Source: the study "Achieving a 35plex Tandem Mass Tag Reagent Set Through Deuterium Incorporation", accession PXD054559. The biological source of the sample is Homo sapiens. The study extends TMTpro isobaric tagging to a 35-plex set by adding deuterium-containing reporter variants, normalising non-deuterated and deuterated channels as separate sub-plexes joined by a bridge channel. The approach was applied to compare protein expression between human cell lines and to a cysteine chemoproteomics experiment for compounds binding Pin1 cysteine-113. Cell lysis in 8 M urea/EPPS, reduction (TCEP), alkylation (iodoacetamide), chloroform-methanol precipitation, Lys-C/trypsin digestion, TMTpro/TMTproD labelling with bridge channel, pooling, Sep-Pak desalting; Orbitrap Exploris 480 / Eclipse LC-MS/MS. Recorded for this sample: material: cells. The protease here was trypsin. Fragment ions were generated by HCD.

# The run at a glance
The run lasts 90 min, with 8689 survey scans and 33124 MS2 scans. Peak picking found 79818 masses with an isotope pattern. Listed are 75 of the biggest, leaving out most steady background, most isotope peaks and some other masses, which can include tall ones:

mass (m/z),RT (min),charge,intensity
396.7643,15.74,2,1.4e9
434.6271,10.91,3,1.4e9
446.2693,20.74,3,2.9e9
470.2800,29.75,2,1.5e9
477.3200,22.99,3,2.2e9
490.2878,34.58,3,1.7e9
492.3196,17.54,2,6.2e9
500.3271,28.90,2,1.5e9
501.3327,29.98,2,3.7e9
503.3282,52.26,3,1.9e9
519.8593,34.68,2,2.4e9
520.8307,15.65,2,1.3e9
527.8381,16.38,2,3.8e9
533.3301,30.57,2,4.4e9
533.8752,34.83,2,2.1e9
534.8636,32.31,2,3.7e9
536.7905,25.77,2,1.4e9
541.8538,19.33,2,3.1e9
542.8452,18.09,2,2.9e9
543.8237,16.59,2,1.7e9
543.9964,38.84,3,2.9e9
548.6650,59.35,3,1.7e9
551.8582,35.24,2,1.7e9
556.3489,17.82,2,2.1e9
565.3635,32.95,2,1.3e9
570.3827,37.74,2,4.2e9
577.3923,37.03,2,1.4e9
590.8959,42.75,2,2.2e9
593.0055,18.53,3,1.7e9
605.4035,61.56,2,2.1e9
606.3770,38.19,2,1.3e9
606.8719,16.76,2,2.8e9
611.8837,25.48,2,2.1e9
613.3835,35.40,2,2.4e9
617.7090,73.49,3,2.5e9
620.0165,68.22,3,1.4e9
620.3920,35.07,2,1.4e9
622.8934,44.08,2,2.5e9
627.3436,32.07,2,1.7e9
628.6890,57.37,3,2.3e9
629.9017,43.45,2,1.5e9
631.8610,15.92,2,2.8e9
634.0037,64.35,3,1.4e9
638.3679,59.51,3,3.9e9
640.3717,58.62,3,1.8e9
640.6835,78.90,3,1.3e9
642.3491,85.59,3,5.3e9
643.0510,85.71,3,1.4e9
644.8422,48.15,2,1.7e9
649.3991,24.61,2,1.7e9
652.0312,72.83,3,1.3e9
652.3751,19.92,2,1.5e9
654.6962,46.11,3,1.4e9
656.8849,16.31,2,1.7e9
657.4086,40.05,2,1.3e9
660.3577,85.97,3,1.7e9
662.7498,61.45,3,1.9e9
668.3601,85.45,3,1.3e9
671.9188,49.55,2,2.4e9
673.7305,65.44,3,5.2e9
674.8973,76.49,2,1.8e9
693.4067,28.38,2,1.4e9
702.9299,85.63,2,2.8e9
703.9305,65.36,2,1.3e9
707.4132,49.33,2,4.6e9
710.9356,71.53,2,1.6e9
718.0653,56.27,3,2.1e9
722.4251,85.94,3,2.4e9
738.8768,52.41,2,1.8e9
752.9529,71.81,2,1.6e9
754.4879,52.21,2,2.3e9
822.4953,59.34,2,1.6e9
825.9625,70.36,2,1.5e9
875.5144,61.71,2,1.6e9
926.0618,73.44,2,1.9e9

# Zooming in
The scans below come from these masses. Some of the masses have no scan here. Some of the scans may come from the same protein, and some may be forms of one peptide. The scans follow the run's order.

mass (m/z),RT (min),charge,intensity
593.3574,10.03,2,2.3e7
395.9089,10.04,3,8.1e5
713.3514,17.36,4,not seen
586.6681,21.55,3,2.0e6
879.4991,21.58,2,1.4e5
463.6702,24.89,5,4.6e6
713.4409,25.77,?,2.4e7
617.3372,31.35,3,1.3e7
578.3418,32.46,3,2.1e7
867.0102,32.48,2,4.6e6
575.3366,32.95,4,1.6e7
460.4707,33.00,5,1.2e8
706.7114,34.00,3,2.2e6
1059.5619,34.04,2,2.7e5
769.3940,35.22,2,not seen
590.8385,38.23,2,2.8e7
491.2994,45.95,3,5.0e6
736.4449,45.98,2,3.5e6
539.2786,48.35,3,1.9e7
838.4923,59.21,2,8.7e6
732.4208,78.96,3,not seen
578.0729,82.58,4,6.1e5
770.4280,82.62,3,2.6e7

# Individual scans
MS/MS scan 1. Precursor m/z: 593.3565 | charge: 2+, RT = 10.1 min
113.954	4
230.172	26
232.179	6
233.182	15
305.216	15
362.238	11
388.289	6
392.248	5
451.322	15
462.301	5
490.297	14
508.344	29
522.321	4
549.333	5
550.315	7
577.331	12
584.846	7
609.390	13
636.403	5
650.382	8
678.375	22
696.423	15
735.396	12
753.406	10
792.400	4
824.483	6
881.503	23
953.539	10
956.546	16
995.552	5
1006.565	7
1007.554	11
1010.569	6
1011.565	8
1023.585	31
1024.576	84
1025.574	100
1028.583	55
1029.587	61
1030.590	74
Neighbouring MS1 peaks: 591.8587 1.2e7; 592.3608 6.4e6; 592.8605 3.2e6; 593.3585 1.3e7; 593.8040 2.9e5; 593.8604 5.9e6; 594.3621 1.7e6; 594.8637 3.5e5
Likeliest peptide: (tmtpro)-SGAGTGK(tmtpro)
Chance of being right: 0.90
Source protein: Mastermind-like protein 3 (MAML3, Q96JK9)
Assignments:
- y1, 451.32
- y2, 508.34
- y3, 609.39
- b1, 392.25
- b4, 577.33
- b5, 678.38
- b6, 735.40
- a4, 549.33
- a5, 650.38
- p-17(2+), 584.85
- tag ion, 305.22

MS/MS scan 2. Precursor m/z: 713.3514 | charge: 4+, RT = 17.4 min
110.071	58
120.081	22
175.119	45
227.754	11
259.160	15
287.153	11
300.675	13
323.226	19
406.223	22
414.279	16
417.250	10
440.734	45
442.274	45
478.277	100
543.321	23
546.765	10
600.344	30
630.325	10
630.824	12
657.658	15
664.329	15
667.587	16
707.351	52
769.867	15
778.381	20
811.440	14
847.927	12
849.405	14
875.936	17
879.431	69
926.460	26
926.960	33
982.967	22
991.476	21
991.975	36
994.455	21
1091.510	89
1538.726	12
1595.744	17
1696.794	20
Likeliest peptide: (tmtpro)-GMQ(deam)HFPPGPGGPM(ox)PGPHGGPGGPVGPR
Chance of being right: 0.10
Alternatives: (tmtpro)-K(tmtpro)NAC(cam)EGGSM(ox)PTGGGTGGASGC(cam)RR isolated at M+1 0.05; (tmtpro)-GMQHFPPGPGGPM(ox)PGPHGGPGGPVGPR isolated at M+1 0.05; anything else 0.80
Source protein: Serine/threonine-protein phosphatase 1 regulatory subunit 10 (PPP1R10, Q96QC0), if the peptide is right
Assignments under the best match:
- y1, 175.12
- y20(2+), 875.94
- b13-17, 1595.74
- b17-18(2+), 991.98
- Imm-H, 110.07
- Imm-F, 120.08

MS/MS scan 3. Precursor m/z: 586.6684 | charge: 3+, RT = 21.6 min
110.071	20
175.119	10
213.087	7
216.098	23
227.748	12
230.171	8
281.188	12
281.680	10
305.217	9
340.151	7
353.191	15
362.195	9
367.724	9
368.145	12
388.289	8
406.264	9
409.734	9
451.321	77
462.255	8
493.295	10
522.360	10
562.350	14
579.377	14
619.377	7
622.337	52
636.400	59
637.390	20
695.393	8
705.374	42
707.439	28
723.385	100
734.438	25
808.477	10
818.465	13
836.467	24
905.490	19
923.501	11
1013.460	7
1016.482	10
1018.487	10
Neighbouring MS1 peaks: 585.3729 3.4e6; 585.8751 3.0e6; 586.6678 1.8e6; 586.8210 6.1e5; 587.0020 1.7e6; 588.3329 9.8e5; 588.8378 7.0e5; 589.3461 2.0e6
Likeliest peptide: (tmtpro)-TSETLSQAGQK(tmtpro)
Chance of being right: 0.99
Source protein: Tumor protein D52 (TPD52, P55327)
Assignments:
- y1, 451.32
- y2, 579.38
- y3, 636.40
- y4, 707.44
- b1, 406.26
- b2, 493.30
- b3, 622.34
- b4, 723.39
- b5, 836.47
- b6, 923.50
- y2-17, 562.35
- y2-17(2+), 281.68
- y3-17, 619.38
- b4-18, 705.37
- b5-18, 818.47
- b6-18, 905.49
- a4, 695.39
- a5, 808.48
- internal-SQ, 216.10
- tag ion, 305.22

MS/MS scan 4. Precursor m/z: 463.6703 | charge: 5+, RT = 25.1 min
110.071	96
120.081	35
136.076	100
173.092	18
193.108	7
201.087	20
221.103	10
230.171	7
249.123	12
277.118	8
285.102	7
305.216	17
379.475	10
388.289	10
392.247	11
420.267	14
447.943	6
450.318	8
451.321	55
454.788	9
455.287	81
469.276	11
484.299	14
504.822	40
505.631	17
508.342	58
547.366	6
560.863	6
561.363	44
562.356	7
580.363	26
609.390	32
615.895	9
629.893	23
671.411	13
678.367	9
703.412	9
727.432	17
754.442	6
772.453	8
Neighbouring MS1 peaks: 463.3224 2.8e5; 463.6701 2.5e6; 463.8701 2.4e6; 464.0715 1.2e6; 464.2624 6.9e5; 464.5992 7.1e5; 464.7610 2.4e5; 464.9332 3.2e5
Likeliest peptide: (tmtpro)-K(tmtpro)GDVLHM(ox)HYTGK(tmtpro)
Chance of being right: 0.99
Source protein: Peptidyl-prolyl cis-trans isomerase FKBP2 (FKBP2, P26885)
Assignments:
- y1, 451.32
- y2, 508.34
- y3, 609.39
- y4, 772.45
- b3(2+), 455.29
- b4(2+), 504.82
- b5(2+), 561.36
- b6(2+), 629.89
- b6(3+), 420.27
- b7(2+), 703.41
- b7(3+), 469.28
- y4-18, 754.44
- internal-HM(ox), 285.10
- Imm-H, 110.07
- Imm-Y, 136.08
- tag ion, 305.22

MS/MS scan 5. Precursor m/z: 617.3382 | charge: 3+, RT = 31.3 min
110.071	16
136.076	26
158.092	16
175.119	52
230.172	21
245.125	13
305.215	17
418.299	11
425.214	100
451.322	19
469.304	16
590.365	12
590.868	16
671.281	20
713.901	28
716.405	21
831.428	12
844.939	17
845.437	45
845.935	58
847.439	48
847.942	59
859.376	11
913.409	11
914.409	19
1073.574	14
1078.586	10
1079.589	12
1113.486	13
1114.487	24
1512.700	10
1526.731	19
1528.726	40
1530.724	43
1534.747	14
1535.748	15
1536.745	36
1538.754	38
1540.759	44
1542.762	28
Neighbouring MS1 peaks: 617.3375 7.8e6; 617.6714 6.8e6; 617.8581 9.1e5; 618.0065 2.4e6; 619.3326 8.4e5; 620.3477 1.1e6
Likeliest peptide: (tmtpro)-K(tmtpro)AEIEMDYSR
Chance of being right: 0.99
Source protein: SLIT-ROBO Rho GTPase-activating protein 2 (SRGAP2, O75044) (or a close relative)
Assignments:
- y1, 175.12
- y3, 425.21
- y5, 671.28
- y7, 913.41
- y9, 1113.49
- b3(2+), 469.30
- b5(2+), 590.37
- y1-17, 158.09
- y2-17, 245.13
- Imm-Y, 136.08
- tag ion, 305.22
- b5(2+)+i, 590.87

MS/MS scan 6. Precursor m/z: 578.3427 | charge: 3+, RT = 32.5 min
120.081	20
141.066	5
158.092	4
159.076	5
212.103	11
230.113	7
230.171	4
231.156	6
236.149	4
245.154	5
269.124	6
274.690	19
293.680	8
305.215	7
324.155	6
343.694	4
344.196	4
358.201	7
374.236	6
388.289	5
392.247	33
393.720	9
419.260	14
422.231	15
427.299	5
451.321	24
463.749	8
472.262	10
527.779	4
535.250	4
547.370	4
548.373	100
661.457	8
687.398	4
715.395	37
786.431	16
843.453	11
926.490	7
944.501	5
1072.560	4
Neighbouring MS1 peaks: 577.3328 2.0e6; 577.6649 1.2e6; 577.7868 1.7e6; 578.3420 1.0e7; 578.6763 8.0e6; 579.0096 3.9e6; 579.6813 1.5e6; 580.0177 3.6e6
Likeliest peptide: (tmtpro)-SPPEAGTQLPK(tmtpro)
Chance of being right: 0.99
Source protein: Protein GPR107 (GPR107, Q5VW38)
Assignments:
- y1, 451.32
- y2, 548.37
- y2(2+), 274.69
- y3, 661.46
- b1, 392.25
- b4, 715.40
- b5, 786.43
- b6, 843.45
- b7, 944.50
- b8, 1072.56
- b7-18, 926.49
- a4, 687.40
- internal-GT-18, 141.07
- internal-GT, 159.08
- internal-TQ-18, 212.10
- internal-TQ, 230.11
- internal-PPE, 324.16
- tag ion, 305.22

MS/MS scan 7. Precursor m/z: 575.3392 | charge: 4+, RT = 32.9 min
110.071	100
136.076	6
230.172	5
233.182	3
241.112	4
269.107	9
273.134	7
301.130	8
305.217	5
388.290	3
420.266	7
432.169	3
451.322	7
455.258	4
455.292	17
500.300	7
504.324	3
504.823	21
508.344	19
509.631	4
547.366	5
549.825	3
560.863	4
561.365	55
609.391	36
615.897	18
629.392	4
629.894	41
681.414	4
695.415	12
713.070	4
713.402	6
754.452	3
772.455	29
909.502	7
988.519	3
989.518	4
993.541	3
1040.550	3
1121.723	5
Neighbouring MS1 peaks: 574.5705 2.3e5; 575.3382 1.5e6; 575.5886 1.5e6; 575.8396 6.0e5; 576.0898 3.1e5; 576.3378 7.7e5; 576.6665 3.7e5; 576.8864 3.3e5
Compared with scan 4, this peptide measures about 15.99 Da lighter. The peaks in common include scan 4's b4(2+), b5(2+), b6(2+), b6(3+), y1, y2, y3 and y4. Shifted by that mass, divided by the ion's charge: scan 4's b7(2+) to 695.42.
Likeliest peptide: (tmtpro)-K(tmtpro)GDVLHMHYTGK(tmtpro)
Chance of being right: 0.99
Source protein: Peptidyl-prolyl cis-trans isomerase FKBP2 (FKBP2, P26885)
Assignments:
- y1, 451.32
- y2, 508.34
- y3, 609.39
- y4, 772.46
- y5(2+), 455.26
- y6, 1040.55
- b3(2+), 455.29
- b4(2+), 504.82
- b5, 1121.72
- b5(2+), 561.37
- b6(2+), 629.89
- b6(3+), 420.27
- b7(2+), 695.42
- b8(3+), 509.63
- y4-18, 754.45
- internal-HM-28, 241.11
- internal-HM, 269.11
- internal-HY-28, 273.13
- internal-HY, 301.13
- internal-MHY, 432.17
- Imm-H, 110.07
- Imm-Y, 136.08
- tag ion, 305.22

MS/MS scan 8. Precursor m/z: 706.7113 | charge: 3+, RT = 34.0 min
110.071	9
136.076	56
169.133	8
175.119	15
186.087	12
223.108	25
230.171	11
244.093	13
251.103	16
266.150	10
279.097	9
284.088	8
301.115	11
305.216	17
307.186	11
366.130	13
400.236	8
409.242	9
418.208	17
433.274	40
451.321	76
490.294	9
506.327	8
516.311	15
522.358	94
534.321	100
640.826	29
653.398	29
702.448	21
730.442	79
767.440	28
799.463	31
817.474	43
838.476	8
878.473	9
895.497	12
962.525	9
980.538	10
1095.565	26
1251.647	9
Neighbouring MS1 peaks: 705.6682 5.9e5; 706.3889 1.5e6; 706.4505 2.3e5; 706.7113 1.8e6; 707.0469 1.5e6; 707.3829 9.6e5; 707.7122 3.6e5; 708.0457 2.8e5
Likeliest peptide: (tmtpro)-QTPVSYDQGANMAK(tmtpro)
Chance of being right: 0.99
Source protein: Rho-related GTP-binding protein RhoE (RND3, P61587)
Assignments:
- y1, 451.32
- y2, 522.36
- y3, 653.40
- y4, 767.44
- y5, 838.48
- y6, 895.50
- b1, 433.27
- b2, 534.32
- b4, 730.44
- b5, 817.47
- b6, 980.54
- b7, 1095.57
- y6-17, 878.47
- b2-18, 516.31
- b5-18, 799.46
- b6-18, 962.53
- a2, 506.33
- a4, 702.45
- internal-QG, 186.09
- internal-SY-28, 223.11
- internal-DQ, 244.09
- internal-SY, 251.10
- internal-YD, 279.10
- internal-DQG, 301.12
- internal-SYD, 366.13
- Imm-Y, 136.08
- tag ion, 305.22

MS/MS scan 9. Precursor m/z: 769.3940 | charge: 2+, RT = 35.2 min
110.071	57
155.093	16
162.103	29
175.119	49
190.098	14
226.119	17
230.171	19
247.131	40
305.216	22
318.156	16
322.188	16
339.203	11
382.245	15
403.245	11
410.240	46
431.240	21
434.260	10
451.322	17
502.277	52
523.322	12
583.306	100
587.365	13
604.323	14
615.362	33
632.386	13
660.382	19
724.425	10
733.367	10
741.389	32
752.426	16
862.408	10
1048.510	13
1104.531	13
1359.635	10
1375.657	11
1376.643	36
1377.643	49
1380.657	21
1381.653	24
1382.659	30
Likeliest peptide: (tmtpro)-ELEEENMALR
Chance of being right: 0.90
Source protein: Trafficking kinesin-binding protein 2 (TRAK2, O60296)
Assignments:
- y1, 175.12
- y5, 604.32
- y6, 733.37
- y7, 862.41
- y9, 1104.53
- b1, 434.26
- b6, 1048.51
- tag ion, 305.22

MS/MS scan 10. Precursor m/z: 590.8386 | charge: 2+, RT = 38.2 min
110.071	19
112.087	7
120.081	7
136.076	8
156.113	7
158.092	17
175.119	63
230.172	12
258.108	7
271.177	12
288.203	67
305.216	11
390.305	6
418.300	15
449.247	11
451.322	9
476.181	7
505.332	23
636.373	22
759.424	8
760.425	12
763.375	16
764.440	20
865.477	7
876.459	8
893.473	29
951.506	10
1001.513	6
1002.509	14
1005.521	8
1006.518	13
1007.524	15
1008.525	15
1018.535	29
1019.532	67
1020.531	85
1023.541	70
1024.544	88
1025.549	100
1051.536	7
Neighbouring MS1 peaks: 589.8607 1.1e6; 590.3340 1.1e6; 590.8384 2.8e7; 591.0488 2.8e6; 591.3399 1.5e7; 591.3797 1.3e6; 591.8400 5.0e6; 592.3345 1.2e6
Likeliest peptide: (tmtpro)-LSMQELR
Chance of being right: 0.99
Source protein: Kinetochore protein NDC80 homolog (NDC80, O14777)
Assignments:
- y1, 175.12
- y2, 288.20
- y6, 763.38
- b1, 418.30
- b2, 505.33
- b3, 636.37
- b4, 764.44
- b5, 893.47
- y1-17, 158.09
- y2-17, 271.18
- a1, 390.31
- a5, 865.48
- internal-SMQE, 476.18
- Imm-R-17, 112.09
- tag ion, 305.22

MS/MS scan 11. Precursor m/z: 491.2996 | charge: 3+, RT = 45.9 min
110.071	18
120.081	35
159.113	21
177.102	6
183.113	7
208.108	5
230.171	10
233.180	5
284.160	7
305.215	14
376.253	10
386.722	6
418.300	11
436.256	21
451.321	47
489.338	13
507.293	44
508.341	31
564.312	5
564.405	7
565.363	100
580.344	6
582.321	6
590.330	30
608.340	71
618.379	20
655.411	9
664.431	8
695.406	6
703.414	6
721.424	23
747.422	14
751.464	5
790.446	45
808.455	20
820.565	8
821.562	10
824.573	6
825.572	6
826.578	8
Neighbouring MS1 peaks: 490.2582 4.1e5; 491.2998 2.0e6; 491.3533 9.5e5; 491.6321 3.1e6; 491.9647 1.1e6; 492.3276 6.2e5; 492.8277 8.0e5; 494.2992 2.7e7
Likeliest peptide: (tmtpro)-MATLSVGGK(tmtpro)
Chance of being right: 0.99
Source protein: Large ribosomal subunit protein uL3m (MRPL3, P09001)
Assignments:
- y1, 451.32
- y2, 508.34
- y3, 565.36
- y4, 664.43
- y5, 751.46
- b1, 436.26
- b2, 507.29
- b3, 608.34
- b4, 721.42
- b5, 808.46
- b3-18, 590.33
- b4-18, 703.41
- b5-18, 790.45
- a3, 580.34
- tag ion, 305.22

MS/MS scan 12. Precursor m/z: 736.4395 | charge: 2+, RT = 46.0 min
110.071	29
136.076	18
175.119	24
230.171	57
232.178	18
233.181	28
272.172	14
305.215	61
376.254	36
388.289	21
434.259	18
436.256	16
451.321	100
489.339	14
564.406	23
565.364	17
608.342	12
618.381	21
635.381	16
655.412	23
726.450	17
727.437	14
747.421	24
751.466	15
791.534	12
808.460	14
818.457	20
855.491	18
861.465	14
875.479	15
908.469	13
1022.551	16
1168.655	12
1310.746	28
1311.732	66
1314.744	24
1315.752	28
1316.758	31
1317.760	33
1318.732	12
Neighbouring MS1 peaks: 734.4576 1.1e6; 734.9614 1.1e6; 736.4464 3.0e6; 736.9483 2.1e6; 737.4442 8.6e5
The same neutral mass as scan 11, in a different charge state and at about the same time. Recurring here: scan 11's b1, b3, b5, y1, y3 and y5.
Likeliest peptide: (tmtpro)-MATLSVGGK(tmtpro)
Chance of being right: 0.90
Source protein: Large ribosomal subunit protein uL3m (MRPL3, P09001)
Assignments:
- y1, 451.32
- y3, 565.36
- y5, 751.47
- b1, 436.26
- b3, 608.34
- b5, 808.46
- p-18(2+), 727.44
- tag ion, 305.22
Probable second peptide in the scan: (tmtpro)-ALEEAGFK(tmtpro) (2+), giving b2 489.34, b3 618.38, y3 655.41, y4 726.45, b4 747.42, b5 818.46, y5 855.49, b6 875.48, b7 1022.55

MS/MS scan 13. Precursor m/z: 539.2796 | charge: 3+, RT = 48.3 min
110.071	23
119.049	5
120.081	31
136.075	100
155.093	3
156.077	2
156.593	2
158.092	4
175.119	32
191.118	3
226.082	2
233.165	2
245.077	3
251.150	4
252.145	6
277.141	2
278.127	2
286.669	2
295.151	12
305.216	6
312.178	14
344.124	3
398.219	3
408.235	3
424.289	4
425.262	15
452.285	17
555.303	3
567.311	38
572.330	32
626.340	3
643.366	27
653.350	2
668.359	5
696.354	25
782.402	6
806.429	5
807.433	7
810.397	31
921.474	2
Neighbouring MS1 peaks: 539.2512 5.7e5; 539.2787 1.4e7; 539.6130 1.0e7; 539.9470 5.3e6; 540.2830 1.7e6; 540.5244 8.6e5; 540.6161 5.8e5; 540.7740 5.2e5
Likeliest peptide: (tmtpro)-FDENYAFLHR
Chance of being right: 0.99
Source protein: DNA dC->dU-editing enzyme APOBEC-3B (APOBEC3B, Q9UH17)
Assignments:
- y1, 175.12
- y2, 312.18
- y2(2+), 156.59
- y3, 425.26
- y4, 572.33
- y4(2+), 286.67
- y5, 643.37
- y6, 806.43
- b1, 452.29
- b2, 567.31
- b3, 696.35
- b4, 810.40
- y1-17, 158.09
- y2-17, 295.15
- y3-17, 408.24
- y4-17, 555.30
- y5-17, 626.34
- a1, 424.29
- a3, 668.36
- a4, 782.40
- internal-DE, 245.08
- internal-LH, 251.15
- internal-FLH, 398.22
- Imm-H, 110.07
- Imm-F, 120.08
- Imm-Y, 136.08
- tag ion, 305.22

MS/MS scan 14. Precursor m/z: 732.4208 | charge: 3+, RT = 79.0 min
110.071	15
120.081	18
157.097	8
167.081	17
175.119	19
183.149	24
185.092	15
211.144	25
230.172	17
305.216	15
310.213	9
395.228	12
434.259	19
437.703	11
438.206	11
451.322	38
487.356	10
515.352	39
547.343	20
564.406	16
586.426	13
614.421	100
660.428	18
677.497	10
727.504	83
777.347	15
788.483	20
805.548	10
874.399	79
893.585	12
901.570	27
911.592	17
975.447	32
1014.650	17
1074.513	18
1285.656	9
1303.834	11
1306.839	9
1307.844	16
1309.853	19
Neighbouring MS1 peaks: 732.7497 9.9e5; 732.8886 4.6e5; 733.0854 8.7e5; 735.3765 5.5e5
Likeliest peptide: (tmtpro)-PLVLPSPLVTPGSNSQER
Chance of being right: 0.99
Source protein: Serine/threonine-protein phosphatase 1 regulatory subunit 10 (PPP1R10, Q96QC0)
Assignments:
- y1, 175.12
- y7, 777.35
- y8, 874.40
- y8(2+), 437.70
- y9, 975.45
- y10, 1074.51
- b2, 515.35
- b3, 614.42
- b4, 727.50
- b6, 911.59
- b6-18, 893.59
- b10-18, 1303.83
- a2, 487.36
- a3, 586.43
- internal-PS-28, 157.10
- internal-PS-18, 167.08
- internal-LP-28, 183.15
- internal-PS, 185.09
- internal-LP, 211.14
- internal-VLP, 310.21
- internal-LPSP, 395.23
- tag ion, 305.22
- y8(2+)+i, 438.21

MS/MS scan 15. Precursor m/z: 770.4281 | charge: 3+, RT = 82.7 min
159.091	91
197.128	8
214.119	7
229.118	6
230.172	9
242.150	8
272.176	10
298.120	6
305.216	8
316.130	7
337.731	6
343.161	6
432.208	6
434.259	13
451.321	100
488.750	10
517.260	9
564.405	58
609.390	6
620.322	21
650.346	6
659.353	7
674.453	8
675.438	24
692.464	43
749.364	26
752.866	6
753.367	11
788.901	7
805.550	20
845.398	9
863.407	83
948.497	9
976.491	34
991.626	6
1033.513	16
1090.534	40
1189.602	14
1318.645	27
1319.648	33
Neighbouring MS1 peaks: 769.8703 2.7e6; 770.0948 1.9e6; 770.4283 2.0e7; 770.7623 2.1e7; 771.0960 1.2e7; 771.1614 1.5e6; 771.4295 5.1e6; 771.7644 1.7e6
Likeliest peptide: (tmtpro)-EGEENIGGVEWLQIK(tmtpro)
Chance of being right: 0.99
Source protein: General transcription factor 3C polypeptide 6 (GTF3C6, Q969F1)
Assignments:
- y1, 451.32
- y2, 564.41
- y3, 692.46
- y4, 805.55
- y5, 991.63
- b1, 434.26
- b3, 620.32
- b4, 749.36
- b5, 863.41
- b6, 976.49
- b7, 1033.51
- b8, 1090.53
- b9, 1189.60
- b10, 1318.65
- y3-18, 674.45
- y3-17, 675.44
- b5-18, 845.40
- a6, 948.50
- internal-GGV, 214.12
- internal-VE, 229.12
- internal-LQ, 242.15
- internal-EW-18, 298.12
- internal-EW, 316.13
- internal-GGVE, 343.16
- Imm-W, 159.09
- tag ion, 305.22
- b10+i, 1319.65

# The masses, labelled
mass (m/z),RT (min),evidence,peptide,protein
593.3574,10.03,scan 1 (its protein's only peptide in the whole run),(tmtpro)-SGAGTGK(tmtpro),MAML3 (rests on one peptide)
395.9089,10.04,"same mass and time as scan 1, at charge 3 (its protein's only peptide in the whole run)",(tmtpro)-SGAGTGK(tmtpro),MAML3 (rests on one peptide)
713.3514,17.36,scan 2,(tmtpro)-GMQ(deam)HFPPGPGGPM(ox)PGPHGGPGGPVGPR (only a guess),"PPP1R10, if the peptide is right"
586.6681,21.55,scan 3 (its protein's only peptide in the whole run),(tmtpro)-TSETLSQAGQK(tmtpro),TPD52 (rests on one peptide)
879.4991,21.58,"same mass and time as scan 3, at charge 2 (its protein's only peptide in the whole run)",(tmtpro)-TSETLSQAGQK(tmtpro),TPD52 (rests on one peptide)
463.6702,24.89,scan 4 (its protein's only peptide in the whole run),(tmtpro)-K(tmtpro)GDVLHM(ox)HYTGK(tmtpro),FKBP2 (rests on one peptide)
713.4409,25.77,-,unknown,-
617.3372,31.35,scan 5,(tmtpro)-K(tmtpro)AEIEMDYSR,SRGAP2 (or a close relative)
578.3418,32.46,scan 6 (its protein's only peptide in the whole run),(tmtpro)-SPPEAGTQLPK(tmtpro),GPR107 (rests on one peptide)
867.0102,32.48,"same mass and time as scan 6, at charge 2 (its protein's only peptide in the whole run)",(tmtpro)-SPPEAGTQLPK(tmtpro),GPR107 (rests on one peptide)
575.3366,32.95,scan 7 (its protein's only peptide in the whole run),(tmtpro)-K(tmtpro)GDVLHMHYTGK(tmtpro),FKBP2 (rests on one peptide)
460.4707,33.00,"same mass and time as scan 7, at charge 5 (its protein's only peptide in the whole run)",(tmtpro)-K(tmtpro)GDVLHMHYTGK(tmtpro),FKBP2 (rests on one peptide)
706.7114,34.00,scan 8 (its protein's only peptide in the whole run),(tmtpro)-QTPVSYDQGANMAK(tmtpro),RND3 (rests on one peptide)
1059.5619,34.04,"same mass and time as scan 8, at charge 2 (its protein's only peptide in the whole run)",(tmtpro)-QTPVSYDQGANMAK(tmtpro),RND3 (rests on one peptide)
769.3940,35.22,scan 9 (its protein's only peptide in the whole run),(tmtpro)-ELEEENMALR,TRAK2 (rests on one peptide)
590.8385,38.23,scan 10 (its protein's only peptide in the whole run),(tmtpro)-LSMQELR,NDC80 (rests on one peptide)
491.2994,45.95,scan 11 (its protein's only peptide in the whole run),(tmtpro)-MATLSVGGK(tmtpro),MRPL3 (rests on one peptide)
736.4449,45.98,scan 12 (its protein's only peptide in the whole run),(tmtpro)-MATLSVGGK(tmtpro),MRPL3 (rests on one peptide)
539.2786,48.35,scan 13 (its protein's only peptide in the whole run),(tmtpro)-FDENYAFLHR,APOBEC3B (rests on one peptide)
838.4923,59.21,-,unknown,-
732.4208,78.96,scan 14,(tmtpro)-PLVLPSPLVTPGSNSQER,PPP1R10
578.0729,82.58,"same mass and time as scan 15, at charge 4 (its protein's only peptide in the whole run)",(tmtpro)-EGEENIGGVEWLQIK(tmtpro),GTF3C6 (rests on one peptide)
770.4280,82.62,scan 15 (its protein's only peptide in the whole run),(tmtpro)-EGEENIGGVEWLQIK(tmtpro),GTF3C6 (rests on one peptide)